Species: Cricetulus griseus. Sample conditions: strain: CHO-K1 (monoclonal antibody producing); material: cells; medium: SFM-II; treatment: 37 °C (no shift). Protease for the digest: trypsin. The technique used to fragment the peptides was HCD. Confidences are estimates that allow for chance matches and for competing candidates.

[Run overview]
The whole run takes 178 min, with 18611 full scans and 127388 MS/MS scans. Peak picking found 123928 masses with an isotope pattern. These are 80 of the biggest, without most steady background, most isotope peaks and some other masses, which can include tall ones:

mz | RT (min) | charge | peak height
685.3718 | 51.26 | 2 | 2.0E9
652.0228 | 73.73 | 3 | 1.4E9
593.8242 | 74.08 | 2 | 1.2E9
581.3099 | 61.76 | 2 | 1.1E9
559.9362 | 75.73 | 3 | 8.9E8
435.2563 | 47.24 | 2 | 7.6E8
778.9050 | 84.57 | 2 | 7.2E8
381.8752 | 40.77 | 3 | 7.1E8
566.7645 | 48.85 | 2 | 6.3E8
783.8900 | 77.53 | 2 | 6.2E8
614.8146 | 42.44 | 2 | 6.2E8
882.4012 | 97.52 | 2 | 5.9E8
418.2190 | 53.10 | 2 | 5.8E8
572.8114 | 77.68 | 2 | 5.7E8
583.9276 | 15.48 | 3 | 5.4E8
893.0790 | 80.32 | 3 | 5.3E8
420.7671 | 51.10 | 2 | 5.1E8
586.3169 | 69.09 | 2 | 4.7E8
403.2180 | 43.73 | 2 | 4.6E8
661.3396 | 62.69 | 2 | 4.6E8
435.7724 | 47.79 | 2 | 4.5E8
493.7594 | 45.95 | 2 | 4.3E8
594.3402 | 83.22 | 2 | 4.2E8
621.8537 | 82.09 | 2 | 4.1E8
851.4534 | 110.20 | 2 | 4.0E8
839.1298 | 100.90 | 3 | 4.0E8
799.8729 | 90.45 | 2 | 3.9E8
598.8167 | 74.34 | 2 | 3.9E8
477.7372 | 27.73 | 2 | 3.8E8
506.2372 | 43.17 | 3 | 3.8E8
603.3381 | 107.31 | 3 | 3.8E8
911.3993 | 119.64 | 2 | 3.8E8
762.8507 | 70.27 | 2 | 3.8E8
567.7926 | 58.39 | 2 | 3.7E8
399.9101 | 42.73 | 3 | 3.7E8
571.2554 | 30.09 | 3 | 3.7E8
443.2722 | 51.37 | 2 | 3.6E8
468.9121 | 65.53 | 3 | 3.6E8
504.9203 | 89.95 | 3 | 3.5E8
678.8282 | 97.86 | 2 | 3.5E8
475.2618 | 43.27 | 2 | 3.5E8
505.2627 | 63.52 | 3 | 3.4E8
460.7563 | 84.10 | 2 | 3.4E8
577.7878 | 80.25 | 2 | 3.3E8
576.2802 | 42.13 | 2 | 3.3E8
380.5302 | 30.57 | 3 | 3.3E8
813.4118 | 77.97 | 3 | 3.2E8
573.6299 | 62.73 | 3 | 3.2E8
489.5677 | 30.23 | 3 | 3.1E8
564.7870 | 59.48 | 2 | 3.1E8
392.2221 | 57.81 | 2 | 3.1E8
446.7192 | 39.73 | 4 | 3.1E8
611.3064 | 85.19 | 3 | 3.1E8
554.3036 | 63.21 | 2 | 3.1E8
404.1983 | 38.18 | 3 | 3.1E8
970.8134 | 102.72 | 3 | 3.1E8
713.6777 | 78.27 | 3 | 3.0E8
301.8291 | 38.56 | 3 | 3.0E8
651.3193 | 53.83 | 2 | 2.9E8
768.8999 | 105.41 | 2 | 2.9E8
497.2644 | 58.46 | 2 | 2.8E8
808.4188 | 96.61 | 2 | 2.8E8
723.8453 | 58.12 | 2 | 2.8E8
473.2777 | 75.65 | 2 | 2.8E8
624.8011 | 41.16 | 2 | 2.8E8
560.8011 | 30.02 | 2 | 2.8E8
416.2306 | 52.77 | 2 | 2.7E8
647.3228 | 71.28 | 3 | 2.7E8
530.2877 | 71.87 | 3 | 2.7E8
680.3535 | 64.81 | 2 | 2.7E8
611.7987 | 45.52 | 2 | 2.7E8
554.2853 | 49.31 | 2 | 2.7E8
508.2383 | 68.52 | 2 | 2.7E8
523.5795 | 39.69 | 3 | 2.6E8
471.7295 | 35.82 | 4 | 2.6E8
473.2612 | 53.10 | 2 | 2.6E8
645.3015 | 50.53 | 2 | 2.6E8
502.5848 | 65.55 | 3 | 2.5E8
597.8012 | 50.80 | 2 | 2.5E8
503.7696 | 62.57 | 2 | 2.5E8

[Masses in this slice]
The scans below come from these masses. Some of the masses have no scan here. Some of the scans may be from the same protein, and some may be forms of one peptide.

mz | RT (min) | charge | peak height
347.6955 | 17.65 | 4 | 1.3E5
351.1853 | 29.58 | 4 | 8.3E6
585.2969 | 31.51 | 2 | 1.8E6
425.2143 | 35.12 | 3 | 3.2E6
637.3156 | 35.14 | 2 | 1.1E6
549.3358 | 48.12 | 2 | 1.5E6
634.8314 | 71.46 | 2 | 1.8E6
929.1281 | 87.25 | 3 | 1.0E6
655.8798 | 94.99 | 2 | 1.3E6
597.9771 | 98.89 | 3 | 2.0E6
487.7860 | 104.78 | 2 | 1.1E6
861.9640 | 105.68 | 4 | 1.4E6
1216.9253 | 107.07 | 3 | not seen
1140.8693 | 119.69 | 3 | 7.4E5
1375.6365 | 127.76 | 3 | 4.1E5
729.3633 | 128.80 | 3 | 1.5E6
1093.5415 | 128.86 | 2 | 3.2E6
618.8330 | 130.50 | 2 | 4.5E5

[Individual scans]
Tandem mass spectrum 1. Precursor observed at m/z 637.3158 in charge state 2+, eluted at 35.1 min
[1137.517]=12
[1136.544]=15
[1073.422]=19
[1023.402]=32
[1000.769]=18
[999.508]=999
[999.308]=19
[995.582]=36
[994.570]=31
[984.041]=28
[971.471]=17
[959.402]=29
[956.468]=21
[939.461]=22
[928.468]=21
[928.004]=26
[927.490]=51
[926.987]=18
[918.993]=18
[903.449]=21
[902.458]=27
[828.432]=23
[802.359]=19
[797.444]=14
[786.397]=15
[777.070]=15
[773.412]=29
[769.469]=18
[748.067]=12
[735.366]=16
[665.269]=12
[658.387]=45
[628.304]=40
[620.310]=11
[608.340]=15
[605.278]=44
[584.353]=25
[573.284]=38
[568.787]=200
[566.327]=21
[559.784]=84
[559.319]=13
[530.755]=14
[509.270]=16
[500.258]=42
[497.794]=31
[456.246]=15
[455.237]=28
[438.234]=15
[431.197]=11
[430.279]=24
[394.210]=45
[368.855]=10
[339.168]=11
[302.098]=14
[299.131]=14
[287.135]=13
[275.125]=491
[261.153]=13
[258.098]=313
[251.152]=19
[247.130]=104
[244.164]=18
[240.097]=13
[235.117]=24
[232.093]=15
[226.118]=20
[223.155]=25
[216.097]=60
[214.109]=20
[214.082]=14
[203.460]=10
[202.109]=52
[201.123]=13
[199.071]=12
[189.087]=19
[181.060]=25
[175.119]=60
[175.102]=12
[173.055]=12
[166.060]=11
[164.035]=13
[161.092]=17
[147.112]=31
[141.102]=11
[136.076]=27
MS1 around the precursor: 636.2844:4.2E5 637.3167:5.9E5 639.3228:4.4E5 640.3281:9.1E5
Best match: HHPEDVEAALR
Confidence: 99%
Peak labels: y1 = 175.119, int. HP = 235.117, a2 = 247.130, b2 = 275.125, y4 = 430.279, y9²⁺ = 500.258, y5 = 559.319, y10-H2O²⁺ = 559.784, y10²⁺ = 568.787, y6 = 658.387, y7 = 773.412, y8 = 902.458, y9 = 999.508

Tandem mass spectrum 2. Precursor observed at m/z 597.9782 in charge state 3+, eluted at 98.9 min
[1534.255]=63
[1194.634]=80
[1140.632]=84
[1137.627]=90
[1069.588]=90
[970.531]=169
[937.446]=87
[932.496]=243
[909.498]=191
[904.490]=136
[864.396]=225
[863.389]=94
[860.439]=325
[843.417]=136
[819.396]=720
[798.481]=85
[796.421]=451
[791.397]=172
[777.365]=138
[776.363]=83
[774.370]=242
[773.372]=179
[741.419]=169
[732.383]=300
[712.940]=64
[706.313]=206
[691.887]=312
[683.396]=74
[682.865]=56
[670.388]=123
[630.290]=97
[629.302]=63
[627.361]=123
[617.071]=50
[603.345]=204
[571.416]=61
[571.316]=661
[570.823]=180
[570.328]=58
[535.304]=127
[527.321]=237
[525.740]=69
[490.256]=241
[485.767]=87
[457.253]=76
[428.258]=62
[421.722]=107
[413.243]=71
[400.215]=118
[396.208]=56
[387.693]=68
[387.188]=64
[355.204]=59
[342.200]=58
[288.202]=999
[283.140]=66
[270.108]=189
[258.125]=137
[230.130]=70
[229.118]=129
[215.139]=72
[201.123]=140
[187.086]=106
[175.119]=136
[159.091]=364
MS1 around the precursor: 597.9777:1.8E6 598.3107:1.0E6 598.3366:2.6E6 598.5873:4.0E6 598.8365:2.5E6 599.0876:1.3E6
Best match: FRDTEGLIQEISDLR
Confidence: 99%
Peak labels: y1 = 175.119, y2 = 288.202, y7-H2O²⁺ = 421.722, y4 = 490.256, y9-NH3²⁺ = 535.304, y5 = 603.345, b6 = 706.313, y6 = 732.383, a7 = 791.397, b7 = 819.396, y7-NH3 = 843.417, y7 = 860.439, a8 = 904.490, b8 = 932.496, y9-NH3 = 1069.588
Probable second peptide in the scan: AKDIVPGDIVEIAVGDKVPADIR (4+), giving y5 = 571.316, y6 = 670.388, b8 = 796.421, y7 = 798.481, b9 = 909.498, y9 = 970.531, y11 = 1140.632

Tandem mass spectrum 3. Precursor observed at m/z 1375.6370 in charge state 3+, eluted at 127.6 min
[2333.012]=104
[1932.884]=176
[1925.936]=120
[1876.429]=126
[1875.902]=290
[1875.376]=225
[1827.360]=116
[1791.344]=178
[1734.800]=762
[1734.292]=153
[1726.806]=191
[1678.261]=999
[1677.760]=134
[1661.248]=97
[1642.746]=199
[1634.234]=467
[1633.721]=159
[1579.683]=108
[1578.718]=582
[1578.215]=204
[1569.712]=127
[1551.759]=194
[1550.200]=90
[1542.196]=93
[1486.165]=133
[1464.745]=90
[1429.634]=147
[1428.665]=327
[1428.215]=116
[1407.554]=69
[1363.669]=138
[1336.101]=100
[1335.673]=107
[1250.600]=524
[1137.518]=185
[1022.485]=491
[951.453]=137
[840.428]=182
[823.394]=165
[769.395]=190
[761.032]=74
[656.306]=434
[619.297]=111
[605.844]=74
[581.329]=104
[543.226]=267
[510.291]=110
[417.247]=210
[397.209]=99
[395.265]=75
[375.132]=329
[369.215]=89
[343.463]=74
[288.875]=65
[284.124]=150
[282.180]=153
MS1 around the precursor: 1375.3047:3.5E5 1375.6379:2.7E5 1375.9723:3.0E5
Best match: MQDPAILAQGQ(+0.98)DGEC(+57.02)EGLFHSSSISTLLDAQGFSDLER picked at isotope +1
Confidence: 65%
Not ruled out: MQDPAILAQ(+0.98)GQDGEC(+57.02)EGLFHSSSISTLLDAQGFSDLER picked at isotope +1 - 25%
Peak labels, assuming the first: int. PAI = 282.180, int. DPA = 284.124, b3 = 375.132, int. PAIL = 395.265, int. DPAI = 397.209, y3 = 417.247, b5 = 543.226, y5 = 619.297, b6 = 656.306, b7 = 769.395, y7 = 823.394, b8 = 840.428, y8 = 951.453, y9 = 1022.485, y10 = 1137.518, y11 = 1250.600, y12 = 1363.669, b27-H2O²⁺ = 1428.665, y13 = 1464.745, y28²⁺ = 1550.200, y14 = 1551.759, y29-H2O²⁺ = 1569.712, b30-H2O²⁺ = 1578.215, y29²⁺ = 1578.718, y30-H2O²⁺ = 1633.721, y30-NH3²⁺ = 1634.234, y30²⁺ = 1642.746, y31²⁺ = 1678.261, y32²⁺ = 1734.800, y33²⁺ = 1791.344, y35²⁺ = 1875.376, y18 = 1925.936, y36²⁺ = 1932.884

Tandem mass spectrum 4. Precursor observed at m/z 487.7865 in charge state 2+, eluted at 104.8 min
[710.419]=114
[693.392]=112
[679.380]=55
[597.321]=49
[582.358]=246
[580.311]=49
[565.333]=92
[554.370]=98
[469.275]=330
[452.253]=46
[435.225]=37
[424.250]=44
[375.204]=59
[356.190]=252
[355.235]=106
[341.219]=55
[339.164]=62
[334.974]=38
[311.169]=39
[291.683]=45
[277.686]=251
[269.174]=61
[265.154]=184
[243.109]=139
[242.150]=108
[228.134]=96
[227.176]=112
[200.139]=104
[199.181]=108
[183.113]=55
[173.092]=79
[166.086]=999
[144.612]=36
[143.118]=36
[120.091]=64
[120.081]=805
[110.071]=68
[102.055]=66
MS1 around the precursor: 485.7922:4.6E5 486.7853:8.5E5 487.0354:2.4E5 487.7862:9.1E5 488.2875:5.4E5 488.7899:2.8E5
Best match: ILQNIQVF
Confidence: 99%
Peak labels: immonium F = 120.081, y1 = 166.086, a2 = 199.181, int. NI-CO = 200.139, b2 = 227.176, int. NI = 228.134, int. LQ = 242.150, int. QN = 243.109, y2 = 265.154, int. IQV = 341.219, b3 = 355.235, int. LQN = 356.190, y3-H2O = 375.204, b4-NH3 = 452.253, b4 = 469.275, b5-NH3 = 565.333, b5 = 582.358, b6-NH3 = 693.392, b6 = 710.419

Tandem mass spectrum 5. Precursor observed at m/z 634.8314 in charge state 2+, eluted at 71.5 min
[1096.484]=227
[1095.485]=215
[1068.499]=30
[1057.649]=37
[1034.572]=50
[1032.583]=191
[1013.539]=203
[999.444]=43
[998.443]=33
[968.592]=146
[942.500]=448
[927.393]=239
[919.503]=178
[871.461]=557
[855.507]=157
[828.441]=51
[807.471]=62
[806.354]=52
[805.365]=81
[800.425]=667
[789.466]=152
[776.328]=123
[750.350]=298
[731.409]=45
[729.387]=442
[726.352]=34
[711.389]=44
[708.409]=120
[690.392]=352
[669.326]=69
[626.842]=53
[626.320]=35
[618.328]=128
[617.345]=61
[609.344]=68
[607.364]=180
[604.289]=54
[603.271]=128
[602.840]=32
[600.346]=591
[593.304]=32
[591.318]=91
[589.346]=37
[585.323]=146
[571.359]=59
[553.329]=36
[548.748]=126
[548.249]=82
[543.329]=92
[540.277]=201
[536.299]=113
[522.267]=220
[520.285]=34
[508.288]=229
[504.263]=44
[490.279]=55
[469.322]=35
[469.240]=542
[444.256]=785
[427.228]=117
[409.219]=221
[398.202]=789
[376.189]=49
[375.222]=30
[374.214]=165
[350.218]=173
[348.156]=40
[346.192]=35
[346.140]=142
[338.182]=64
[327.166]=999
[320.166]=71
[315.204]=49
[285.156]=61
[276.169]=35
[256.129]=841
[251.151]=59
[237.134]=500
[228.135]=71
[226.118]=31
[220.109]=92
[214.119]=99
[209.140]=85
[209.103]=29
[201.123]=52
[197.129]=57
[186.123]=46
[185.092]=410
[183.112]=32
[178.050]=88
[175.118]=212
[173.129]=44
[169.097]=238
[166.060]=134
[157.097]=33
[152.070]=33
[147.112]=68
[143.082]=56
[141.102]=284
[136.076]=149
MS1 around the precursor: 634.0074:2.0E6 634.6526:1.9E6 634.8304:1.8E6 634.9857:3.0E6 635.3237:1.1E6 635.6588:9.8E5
Best match: (+42.01)-AAAAAAAEGVPATR
Confidence: 99%
Peak labels: int. PA-CO = 141.102, int. AA = 143.082, a2 = 157.097, int. PA = 169.097, y1 = 175.118, b2 = 185.092, int. VP = 197.129, int. AAA = 214.119, a3 = 228.135, b3 = 256.129, y2 = 276.169, int. AAAA = 285.156, b4 = 327.166, b5 = 398.202, y4-NH3 = 427.228, y4 = 444.256, b6 = 469.240, b7-H2O = 522.267, b7 = 540.277, y5 = 543.329, y6 = 600.346, prec-NH3²⁺ = 626.320, y7 = 729.387, y8 = 800.425, y9 = 871.461, y10 = 942.500, y11 = 1013.539

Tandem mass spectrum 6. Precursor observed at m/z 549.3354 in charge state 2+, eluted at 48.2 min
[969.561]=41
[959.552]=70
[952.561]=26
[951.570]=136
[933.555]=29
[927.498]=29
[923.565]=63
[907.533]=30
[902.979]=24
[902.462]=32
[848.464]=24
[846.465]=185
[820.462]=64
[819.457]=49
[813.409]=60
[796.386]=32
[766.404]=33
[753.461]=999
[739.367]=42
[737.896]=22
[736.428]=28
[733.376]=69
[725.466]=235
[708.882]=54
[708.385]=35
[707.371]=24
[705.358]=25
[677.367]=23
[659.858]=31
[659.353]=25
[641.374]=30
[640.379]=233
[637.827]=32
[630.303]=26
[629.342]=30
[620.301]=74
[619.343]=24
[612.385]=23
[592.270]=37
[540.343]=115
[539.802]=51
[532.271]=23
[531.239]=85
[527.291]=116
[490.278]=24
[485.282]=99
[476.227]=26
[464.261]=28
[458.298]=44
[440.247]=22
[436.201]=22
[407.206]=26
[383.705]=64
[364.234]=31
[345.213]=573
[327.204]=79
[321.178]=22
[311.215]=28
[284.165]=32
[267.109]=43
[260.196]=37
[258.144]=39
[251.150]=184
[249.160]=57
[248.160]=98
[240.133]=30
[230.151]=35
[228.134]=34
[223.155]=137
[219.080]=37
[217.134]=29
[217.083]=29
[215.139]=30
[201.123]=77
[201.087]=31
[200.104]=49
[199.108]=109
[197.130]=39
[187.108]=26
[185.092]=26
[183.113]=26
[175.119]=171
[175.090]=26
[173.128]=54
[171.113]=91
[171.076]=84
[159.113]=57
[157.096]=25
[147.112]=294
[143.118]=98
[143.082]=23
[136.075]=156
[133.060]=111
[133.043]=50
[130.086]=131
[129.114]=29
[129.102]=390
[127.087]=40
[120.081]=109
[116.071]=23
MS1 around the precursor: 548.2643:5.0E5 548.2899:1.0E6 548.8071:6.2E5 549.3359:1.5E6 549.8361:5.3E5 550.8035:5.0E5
Best match: RLQELLPTK
Confidence: 99%
Peak labels: y1-H2O = 129.102, a1 = 129.114, y1-NH3 = 130.086, y1 = 147.112, y2-H2O = 230.151, y2 = 248.160, y3-H2O = 327.204, y3 = 345.213, y4 = 458.298, b4 = 527.291, a5 = 612.385, b5 = 640.379, a6 = 725.466, b6-NH3 = 736.428, b6 = 753.461, y8-H2O = 923.565, b8-H2O = 933.555, b8 = 951.570

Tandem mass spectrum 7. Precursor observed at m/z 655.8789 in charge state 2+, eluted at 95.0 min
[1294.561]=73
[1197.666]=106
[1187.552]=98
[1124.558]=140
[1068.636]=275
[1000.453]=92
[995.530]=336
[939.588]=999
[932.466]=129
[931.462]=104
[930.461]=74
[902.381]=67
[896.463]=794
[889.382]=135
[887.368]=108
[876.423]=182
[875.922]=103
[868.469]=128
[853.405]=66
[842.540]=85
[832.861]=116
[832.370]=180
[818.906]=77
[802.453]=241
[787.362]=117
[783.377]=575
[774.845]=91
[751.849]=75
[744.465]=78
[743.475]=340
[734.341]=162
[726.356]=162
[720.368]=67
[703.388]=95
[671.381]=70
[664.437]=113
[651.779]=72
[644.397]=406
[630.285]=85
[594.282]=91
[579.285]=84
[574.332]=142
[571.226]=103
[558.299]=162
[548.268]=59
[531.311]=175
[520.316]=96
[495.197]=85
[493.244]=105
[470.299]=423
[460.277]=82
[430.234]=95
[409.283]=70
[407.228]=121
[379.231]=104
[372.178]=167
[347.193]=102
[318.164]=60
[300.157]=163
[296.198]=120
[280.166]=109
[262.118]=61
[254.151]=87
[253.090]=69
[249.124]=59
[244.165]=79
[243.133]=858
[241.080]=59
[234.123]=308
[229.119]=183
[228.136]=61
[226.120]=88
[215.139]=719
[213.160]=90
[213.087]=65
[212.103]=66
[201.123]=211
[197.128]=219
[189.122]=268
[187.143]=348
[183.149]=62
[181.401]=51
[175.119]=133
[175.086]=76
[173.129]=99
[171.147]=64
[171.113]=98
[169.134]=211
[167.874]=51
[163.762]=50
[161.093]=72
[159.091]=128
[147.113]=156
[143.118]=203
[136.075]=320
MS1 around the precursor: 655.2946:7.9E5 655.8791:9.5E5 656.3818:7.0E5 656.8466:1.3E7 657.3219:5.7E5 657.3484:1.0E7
Best match: LEEPVVLALAEK
Confidence: 99%
Peak labels: y1 = 147.113, a2 = 215.139, b2 = 243.133, int. PVV = 296.198, y3 = 347.193, b3 = 372.178, int. PVVL = 409.283, y4 = 460.277, y9²⁺ = 470.299, y5 = 531.311, y6 = 644.397, y7 = 743.475, y8 = 842.540, y9 = 939.588, y10 = 1068.636, y11 = 1197.666

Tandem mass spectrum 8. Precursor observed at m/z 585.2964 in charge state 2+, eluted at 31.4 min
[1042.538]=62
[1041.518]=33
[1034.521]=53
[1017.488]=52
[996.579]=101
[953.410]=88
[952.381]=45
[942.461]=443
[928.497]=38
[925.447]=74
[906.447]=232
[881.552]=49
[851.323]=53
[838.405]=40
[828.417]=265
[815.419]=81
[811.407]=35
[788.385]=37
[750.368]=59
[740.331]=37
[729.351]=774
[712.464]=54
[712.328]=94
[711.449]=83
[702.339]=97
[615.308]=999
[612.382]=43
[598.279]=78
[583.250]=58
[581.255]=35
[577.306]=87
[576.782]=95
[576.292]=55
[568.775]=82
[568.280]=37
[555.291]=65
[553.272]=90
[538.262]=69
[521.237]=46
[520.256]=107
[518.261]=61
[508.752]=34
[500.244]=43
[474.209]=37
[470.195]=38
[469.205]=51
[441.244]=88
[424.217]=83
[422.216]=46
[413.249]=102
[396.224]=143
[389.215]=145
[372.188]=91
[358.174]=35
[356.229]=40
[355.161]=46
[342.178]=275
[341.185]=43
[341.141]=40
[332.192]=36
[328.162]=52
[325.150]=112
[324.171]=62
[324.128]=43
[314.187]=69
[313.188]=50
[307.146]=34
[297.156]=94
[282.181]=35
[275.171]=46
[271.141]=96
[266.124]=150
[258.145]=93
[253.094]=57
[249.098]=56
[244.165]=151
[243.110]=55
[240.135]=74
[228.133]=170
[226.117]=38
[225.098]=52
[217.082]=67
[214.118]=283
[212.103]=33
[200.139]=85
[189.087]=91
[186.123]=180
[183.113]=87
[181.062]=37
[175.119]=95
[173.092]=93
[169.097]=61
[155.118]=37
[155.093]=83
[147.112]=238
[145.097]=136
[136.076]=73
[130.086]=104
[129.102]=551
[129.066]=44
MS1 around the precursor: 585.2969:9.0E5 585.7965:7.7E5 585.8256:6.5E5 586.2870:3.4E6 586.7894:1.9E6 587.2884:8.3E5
Best match: AGVNVNPENQK
Confidence: 99%
Peak labels: b2 = 129.066, y1-H2O = 129.102, y1-NH3 = 130.086, y1 = 147.112, int. VN-CO = 186.123, a3 = 200.139, int. NP = 212.103, int. VN = 214.118, b3 = 228.133, int. NQ = 243.110, y2-NH3 = 258.145, int. GVN = 271.141, y2 = 275.171, int. VNV = 313.188, b4-NH3 = 325.150, int. NVN = 328.162, b4 = 342.178, y3-NH3 = 372.188, y3 = 389.215, a5 = 413.249, b5-NH3 = 424.217, b5 = 441.244, int. PENQ = 469.205, y4-H2O = 500.244, y4 = 518.261, b6-NH3 = 538.262, b6 = 555.291, prec-H2O²⁺ = 576.292, prec-NH3²⁺ = 576.782, y5-NH3 = 598.279, y5 = 615.308, y6-NH3 = 712.328, y6 = 729.351, y7 = 828.417, y8 = 942.461
Probable second peptide in the scan: TADGIVSHLKK (2+), giving b2 = 173.092, y5 = 612.382, y6 = 711.449, y8 = 881.552, y9 = 996.579

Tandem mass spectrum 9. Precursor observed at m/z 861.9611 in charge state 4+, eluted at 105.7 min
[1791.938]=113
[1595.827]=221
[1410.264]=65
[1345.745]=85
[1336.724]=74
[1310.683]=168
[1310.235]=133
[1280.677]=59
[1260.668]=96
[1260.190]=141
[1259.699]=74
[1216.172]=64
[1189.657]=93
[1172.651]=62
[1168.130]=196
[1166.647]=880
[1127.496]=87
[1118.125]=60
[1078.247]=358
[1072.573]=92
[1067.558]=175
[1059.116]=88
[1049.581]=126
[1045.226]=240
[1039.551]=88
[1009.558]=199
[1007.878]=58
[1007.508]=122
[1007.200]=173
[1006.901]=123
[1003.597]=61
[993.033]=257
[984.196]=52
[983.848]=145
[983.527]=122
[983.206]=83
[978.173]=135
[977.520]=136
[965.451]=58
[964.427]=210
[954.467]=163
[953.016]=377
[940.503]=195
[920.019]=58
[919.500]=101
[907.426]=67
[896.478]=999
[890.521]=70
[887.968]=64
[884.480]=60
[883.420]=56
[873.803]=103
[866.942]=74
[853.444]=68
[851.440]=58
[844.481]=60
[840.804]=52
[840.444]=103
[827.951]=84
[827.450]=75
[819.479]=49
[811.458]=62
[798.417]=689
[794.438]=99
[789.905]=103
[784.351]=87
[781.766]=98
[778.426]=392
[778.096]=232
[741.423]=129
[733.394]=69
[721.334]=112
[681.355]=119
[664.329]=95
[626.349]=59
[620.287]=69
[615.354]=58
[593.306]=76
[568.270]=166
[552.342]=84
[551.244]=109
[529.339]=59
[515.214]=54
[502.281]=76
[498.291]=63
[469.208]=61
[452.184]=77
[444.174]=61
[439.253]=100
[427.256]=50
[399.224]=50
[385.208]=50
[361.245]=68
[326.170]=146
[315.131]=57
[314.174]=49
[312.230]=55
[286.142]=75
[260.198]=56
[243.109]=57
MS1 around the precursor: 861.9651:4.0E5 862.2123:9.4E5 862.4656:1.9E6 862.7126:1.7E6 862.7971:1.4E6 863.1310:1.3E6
Best match: IVVDAQEATSVPHIFAIGDVAEGRPELTPTAIK
Confidence: 99%
Peak labels: y2 = 260.198, int. VDA = 286.142, b3 = 312.230, int. VVD = 314.174, int. DAQ = 315.131, int. VVDA = 385.208, b4 = 427.256, int. DAQE = 444.174, b5 = 498.291, y5 = 529.339, b6 = 626.349, y14²⁺ = 741.423, y22³⁺ = 778.096, y22³⁺+i = 778.426, y16²⁺ = 827.450, y16²⁺+i = 827.951, y25³⁺ = 873.803, b17-NH3²⁺ = 887.968, b17²⁺ = 896.478, y18²⁺ = 919.500, y27³⁺ = 940.503, y28³⁺ = 983.206, y19²⁺ = 993.033, y30³⁺ = 1045.226, y20²⁺ = 1049.581, b21²⁺ = 1067.558, y31³⁺ = 1078.247, y21²⁺ = 1118.125, y22²⁺ = 1166.647, y23²⁺ = 1216.172, y24²⁺ = 1259.699, y24²⁺+i = 1260.190, y25²⁺ = 1310.235, y26-H2O²⁺ = 1336.724, y26²⁺ = 1345.745, y27²⁺ = 1410.264, b17 = 1791.938

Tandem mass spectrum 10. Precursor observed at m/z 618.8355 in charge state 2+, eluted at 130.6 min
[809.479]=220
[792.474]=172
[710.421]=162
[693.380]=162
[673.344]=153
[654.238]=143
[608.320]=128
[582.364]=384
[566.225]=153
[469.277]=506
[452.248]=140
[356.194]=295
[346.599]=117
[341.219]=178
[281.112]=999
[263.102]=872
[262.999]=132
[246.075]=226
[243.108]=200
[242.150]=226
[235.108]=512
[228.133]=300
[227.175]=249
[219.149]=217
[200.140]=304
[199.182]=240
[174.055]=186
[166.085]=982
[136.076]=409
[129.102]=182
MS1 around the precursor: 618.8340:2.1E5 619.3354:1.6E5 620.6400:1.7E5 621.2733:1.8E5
Relative to scan 4, the neutral mass is about 262.10 Da heavier. The peaks in common include that scan's b2, b4, b5, b6 and y1.
Best match: ILQNIQVFDF
Confidence: 99%
Peak labels: y1 = 166.085, a2 = 199.182, int. NI-CO = 200.140, b2 = 227.175, int. NI = 228.133, int. LQ = 242.150, int. QN = 243.108, y2-H2O = 263.102, y2 = 281.112, int. IQV = 341.219, int. LQN = 356.194, b4-NH3 = 452.248, b4 = 469.277, b5 = 582.364, b6-NH3 = 693.380, b6 = 710.421, b7-NH3 = 792.474, b7 = 809.479

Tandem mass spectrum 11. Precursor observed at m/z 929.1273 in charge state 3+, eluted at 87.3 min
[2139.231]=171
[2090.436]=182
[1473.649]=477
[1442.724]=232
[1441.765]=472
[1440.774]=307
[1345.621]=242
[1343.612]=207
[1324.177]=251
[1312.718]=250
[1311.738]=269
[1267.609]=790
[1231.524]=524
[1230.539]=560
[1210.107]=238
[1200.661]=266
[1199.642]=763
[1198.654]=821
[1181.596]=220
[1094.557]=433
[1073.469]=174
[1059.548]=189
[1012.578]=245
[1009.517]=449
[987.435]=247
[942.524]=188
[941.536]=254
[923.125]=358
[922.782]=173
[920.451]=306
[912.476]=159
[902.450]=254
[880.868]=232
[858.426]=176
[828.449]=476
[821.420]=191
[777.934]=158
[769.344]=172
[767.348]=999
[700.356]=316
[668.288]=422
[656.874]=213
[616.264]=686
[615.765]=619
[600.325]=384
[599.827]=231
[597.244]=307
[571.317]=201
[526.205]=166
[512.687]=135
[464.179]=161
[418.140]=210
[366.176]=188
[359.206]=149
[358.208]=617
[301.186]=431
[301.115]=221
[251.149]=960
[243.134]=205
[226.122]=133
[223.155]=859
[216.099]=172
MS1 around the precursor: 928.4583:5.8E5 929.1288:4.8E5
Best match: HIDC(+57.02)AAVYGN(+0.98)EIEIGEALKENVGPGK picked at isotope +1
Confidence: 45%
Not ruled out: HIDC(+57.02)AAVYGNEIEIGEALKENVGPGK picked at isotope +2 - 40%
The 1 Da shift has two readings: isotope or deamidation.
Peak labels, assuming the first: a2 = 223.155, int. EI = 243.134, b2 = 251.149, y3 = 301.186, y4 = 358.208, b3 = 366.176, int. DC(+57.02)AA = 418.140, b4 = 526.205, y6 = 571.317, b5 = 597.244, y12²⁺ = 599.827, y12²⁺+i = 600.325, b11²⁺ = 616.264, b6 = 668.288, y7 = 700.356, b7 = 767.348, y8 = 828.449, prec-H2O³⁺ = 922.782, prec-NH3³⁺ = 923.125, y9 = 941.536, b9 = 987.435, y19²⁺ = 1009.517, y10 = 1012.578, y21²⁺ = 1094.557, y12-NH3 = 1181.596, y12 = 1198.654, y23²⁺ = 1210.107, b11 = 1231.524, y24²⁺ = 1267.609, y13 = 1311.738, y14 = 1440.774, y14+i = 1441.765, b13 = 1473.649

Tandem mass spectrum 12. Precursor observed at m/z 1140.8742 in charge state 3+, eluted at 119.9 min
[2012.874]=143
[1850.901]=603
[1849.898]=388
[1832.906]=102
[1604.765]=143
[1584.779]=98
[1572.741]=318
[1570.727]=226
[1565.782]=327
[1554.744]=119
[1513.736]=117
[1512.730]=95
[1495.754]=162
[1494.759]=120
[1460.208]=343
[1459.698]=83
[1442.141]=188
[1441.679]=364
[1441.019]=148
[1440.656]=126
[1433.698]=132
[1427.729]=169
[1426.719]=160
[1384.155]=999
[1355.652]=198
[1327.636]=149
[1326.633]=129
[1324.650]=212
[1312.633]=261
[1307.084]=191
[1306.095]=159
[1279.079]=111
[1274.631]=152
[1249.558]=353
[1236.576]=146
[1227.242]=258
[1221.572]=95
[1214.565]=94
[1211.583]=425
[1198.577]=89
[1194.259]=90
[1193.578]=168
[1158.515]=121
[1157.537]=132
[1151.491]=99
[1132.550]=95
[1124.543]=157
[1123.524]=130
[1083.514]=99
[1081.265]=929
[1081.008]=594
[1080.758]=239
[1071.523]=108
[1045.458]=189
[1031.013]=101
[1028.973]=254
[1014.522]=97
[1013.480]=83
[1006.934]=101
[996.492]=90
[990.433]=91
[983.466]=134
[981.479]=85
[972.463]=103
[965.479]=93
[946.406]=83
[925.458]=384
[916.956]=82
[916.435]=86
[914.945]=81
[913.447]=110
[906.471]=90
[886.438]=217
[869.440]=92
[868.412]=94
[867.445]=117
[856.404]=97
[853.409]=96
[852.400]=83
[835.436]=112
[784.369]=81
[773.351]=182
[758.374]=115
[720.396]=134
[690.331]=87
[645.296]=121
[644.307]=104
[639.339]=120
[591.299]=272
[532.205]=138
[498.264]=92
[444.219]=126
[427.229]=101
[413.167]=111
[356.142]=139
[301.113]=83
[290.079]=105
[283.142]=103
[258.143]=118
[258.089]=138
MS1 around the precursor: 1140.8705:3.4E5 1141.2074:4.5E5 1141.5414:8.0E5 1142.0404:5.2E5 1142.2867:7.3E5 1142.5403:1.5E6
Best match: ETGGAEGTGDAVLGENIPEEGLLSQEYISEVEK
Confidence: 90%
Peak labels: y2-H2O = 258.143, y5 = 591.299, y7 = 867.445, y15-NH3²⁺ = 868.412, y16-H2O²⁺ = 916.435, y16-NH3²⁺ = 916.956, y16²⁺ = 925.458, y8 = 996.492, b12 = 1045.458, y20-NH3²⁺ = 1123.524, y9 = 1124.543, b13 = 1158.515, y10-H2O = 1193.578, y10 = 1211.583, y11 = 1324.650, y13 = 1494.759, y13+i = 1495.754, y16-NH3 = 1832.906, y16 = 1849.898, y16+i = 1850.901

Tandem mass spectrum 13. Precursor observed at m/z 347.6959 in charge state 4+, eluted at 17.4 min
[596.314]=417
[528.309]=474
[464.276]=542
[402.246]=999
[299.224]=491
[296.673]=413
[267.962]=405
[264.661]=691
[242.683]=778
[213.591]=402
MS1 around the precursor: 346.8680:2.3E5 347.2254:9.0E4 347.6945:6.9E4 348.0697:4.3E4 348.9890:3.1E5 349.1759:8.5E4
Best match: RGLHQVTGHGGLR
Confidence: 90%
Peak labels: b5²⁺ = 296.673, a3 = 299.224, y4 = 402.246, b4 = 464.276

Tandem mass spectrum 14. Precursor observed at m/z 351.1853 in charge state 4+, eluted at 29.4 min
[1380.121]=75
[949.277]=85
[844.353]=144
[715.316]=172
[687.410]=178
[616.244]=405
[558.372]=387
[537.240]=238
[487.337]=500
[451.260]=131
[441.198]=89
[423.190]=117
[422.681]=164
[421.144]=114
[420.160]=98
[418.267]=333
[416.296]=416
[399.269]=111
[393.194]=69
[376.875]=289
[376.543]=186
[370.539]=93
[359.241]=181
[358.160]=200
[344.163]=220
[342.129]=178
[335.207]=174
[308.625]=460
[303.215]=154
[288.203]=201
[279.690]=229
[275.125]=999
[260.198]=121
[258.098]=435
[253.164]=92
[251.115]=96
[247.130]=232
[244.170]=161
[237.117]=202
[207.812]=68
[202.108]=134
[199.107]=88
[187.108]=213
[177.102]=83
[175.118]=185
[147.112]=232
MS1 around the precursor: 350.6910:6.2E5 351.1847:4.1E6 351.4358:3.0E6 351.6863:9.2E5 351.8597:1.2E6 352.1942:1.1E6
Against scan 1, the neutral mass is about 128.10 Da heavier. The peaks in common include that scan's b2. Moved by the same mass: scan 1's y1 to 303.215 (y2 here), y4 to 558.372 (y5 here), y5 to 687.410 (y6 here).
Best match: HHPEDVEAALRK
Confidence: 99%
Peak labels: y1 = 147.112, y4²⁺ = 244.170, a2 = 247.130, b4²⁺ = 251.115, b2 = 275.125, y5²⁺ = 279.690, y2 = 303.215, b5²⁺ = 308.625, y6-H2O²⁺ = 335.207, int. PED = 342.129, b6²⁺ = 358.160, y10³⁺ = 376.543, y3-NH3 = 399.269, y3 = 416.296, b7²⁺ = 422.681, int. PEDV = 441.198, y8²⁺ = 451.260, y4 = 487.337, y5 = 558.372, b5 = 616.244, y6 = 687.410, b6 = 715.316, b7 = 844.353

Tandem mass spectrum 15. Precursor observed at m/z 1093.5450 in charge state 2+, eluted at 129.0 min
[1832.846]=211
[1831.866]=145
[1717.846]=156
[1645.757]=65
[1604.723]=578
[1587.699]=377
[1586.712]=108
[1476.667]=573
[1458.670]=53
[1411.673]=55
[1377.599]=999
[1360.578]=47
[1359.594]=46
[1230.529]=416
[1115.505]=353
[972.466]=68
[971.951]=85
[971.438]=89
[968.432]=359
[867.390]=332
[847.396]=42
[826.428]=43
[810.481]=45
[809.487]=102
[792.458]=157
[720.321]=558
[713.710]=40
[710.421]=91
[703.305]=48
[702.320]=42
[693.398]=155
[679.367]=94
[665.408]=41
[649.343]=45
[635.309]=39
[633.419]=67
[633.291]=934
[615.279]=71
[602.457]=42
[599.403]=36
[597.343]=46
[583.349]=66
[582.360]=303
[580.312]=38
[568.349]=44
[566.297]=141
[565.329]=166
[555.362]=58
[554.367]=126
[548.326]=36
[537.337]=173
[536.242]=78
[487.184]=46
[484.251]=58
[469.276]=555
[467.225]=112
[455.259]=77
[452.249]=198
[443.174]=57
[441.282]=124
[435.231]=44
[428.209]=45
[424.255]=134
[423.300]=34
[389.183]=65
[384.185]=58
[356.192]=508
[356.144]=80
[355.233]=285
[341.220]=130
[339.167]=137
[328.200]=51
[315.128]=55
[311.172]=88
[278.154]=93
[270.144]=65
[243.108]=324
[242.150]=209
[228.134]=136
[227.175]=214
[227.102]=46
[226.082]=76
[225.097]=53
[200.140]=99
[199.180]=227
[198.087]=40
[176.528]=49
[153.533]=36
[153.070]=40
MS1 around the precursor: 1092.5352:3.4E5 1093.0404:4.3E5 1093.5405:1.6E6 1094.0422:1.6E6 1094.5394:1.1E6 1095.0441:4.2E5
Compared with scan 10, the neutral mass is about 949.42 Da heavier. Shared peaks include scan 10's b2, b4, b5, b6 and b7. Moved by the same mass: scan 10's y1 to 1115.505 (y9 here), y2 to 1230.529 (y10 here).
Best match: ILQNIQVFDFTFSPEEMK
Confidence: 99%
Peak labels: a2 = 199.180, int. NI-CO = 200.140, int. PE = 227.102, b2 = 227.175, int. NI = 228.134, int. LQ = 242.150, int. QN = 243.108, y2 = 278.154, int. IQV = 341.220, b3 = 355.233, int. PEE = 356.144, int. LQN = 356.192, y3-H2O = 389.183, a4 = 441.282, int. SPEE = 443.174, b4-NH3 = 452.249, int. NIQV = 455.259, b4 = 469.276, int. QNIQ = 484.251, int. PEEM = 487.184, y4 = 536.242, a5 = 554.367, b5-NH3 = 565.329, b5 = 582.360, y5-H2O = 615.279, y5 = 633.291, b6-NH3 = 693.398, b6 = 710.421, y6 = 720.321, b7-NH3 = 792.458, b7 = 809.487, y7 = 867.390, y8 = 968.432, y16-NH3²⁺ = 971.951, y9 = 1115.505, y10 = 1230.529, y11-H2O = 1359.594, y11-NH3 = 1360.578, y11 = 1377.599, y12-H2O = 1458.670, y12 = 1476.667, y13-H2O = 1586.712, y13-NH3 = 1587.699, y13 = 1604.723, y15 = 1831.866

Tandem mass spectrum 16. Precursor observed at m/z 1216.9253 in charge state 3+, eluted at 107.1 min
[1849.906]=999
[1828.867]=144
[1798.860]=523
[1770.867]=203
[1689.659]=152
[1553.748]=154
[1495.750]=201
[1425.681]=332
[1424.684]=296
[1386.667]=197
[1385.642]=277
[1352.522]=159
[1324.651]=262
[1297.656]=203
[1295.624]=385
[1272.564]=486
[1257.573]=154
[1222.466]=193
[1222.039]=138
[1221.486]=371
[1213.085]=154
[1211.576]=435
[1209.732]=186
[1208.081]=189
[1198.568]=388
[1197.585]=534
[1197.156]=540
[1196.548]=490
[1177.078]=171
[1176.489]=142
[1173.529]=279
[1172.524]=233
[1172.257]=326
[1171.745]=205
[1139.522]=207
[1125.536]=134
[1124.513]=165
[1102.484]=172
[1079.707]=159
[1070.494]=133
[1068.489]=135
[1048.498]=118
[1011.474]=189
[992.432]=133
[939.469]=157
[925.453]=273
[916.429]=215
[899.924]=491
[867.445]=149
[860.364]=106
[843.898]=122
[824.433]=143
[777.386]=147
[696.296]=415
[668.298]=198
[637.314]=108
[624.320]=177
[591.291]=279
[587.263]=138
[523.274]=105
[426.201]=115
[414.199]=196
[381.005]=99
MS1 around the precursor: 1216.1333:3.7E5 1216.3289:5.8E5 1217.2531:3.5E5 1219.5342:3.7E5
Best match: ARETGGAEGTGDAVLGENIPEEGLLSQEYISEVEK picked at isotope +1
Confidence: 90%
Peak labels: int. LGEN = 414.199, b13²⁺ = 587.263, y5 = 591.291, y7 = 867.445, b19²⁺ = 899.924, y16²⁺ = 925.453, b20-H2O²⁺ = 939.469, b22-H2O²⁺ = 1068.489, b12 = 1102.484, b13 = 1173.529, y10 = 1211.576, b14 = 1272.564, y11 = 1324.651, b15 = 1385.642, b16-H2O = 1424.684, b16-NH3 = 1425.681, b17-H2O = 1553.748, a19 = 1770.867, b19 = 1798.860, y16 = 1849.906

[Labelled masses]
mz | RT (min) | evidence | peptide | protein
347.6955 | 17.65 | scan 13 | RGLHQVTGHGGLR | Ndufa12
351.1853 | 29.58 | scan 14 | HHPEDVEAALRK | AKR1A1
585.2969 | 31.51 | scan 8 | AGVNVNPENQK | Txnrd2
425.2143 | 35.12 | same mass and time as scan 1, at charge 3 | HHPEDVEAALR | AKR1A1
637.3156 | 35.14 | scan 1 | HHPEDVEAALR | AKR1A1
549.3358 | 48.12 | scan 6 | RLQELLPTK | Ggcx
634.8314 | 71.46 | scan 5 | (+42.01)-AAAAAAAEGVPATR | Biogenesis of lysosomal organelles complex-1, subunit 2 (A0A8C2MD25)
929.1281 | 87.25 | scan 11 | HIDC(+57.02)AAVYGN(+0.98)EIEIGEALKENVGPGK picked at isotope +1 (uncertain) | AKR1A1
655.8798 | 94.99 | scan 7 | LEEPVVLALAEK | AKR1A1
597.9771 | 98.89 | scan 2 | FRDTEGLIQEISDLR | Ppfibp1
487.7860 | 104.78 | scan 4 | ILQNIQVF | AKR1A1
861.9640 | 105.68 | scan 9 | IVVDAQEATSVPHIFAIGDVAEGRPELTPTAIK | Txnrd2
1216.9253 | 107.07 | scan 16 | ARETGGAEGTGDAVLGENIPEEGLLSQEYISEVEK picked at isotope +1 | Akap1
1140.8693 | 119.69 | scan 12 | ETGGAEGTGDAVLGENIPEEGLLSQEYISEVEK | Akap1
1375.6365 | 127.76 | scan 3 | MQDPAILAQGQ(+0.98)DGEC(+57.02)EGLFHSSSISTLLDAQGFSDLER picked at isotope +1 (uncertain) | Ppfibp1
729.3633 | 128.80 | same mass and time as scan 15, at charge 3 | ILQNIQVFDFTFSPEEMK | AKR1A1
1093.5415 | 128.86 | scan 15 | ILQNIQVFDFTFSPEEMK | AKR1A1
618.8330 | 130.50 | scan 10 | ILQNIQVFDF | AKR1A1

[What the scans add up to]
- Scans 1, 4, 7, 10, 11, 14 and 15: 7 peptides of Aldo-keto reductase family 1 member A1 (AKR1A1, O70473). These scans cover residues 42-67, 85-96, 228-239 and 269-286 of its 324 residues.
- Scans 2 and 3: 2 peptides of Liprin-beta-1 isoform X1 (Ppfibp1, A0A9J7H8G1). These scans cover residues 197-211 and 319-356 of its 997 residues.
- Scans 8 and 9: 2 peptides of thioredoxin-disulfide reductase (NADPH) (Txnrd2, A0A9J7H1R9). These scans cover residues 336-379 of its 568 residues.
- Scans 12 and 16: 2 peptides of A-kinase anchor protein 1, mitochondrial (Akap1, A0A8C2LIQ2). These scans cover residues 210-244 of its 878 residues.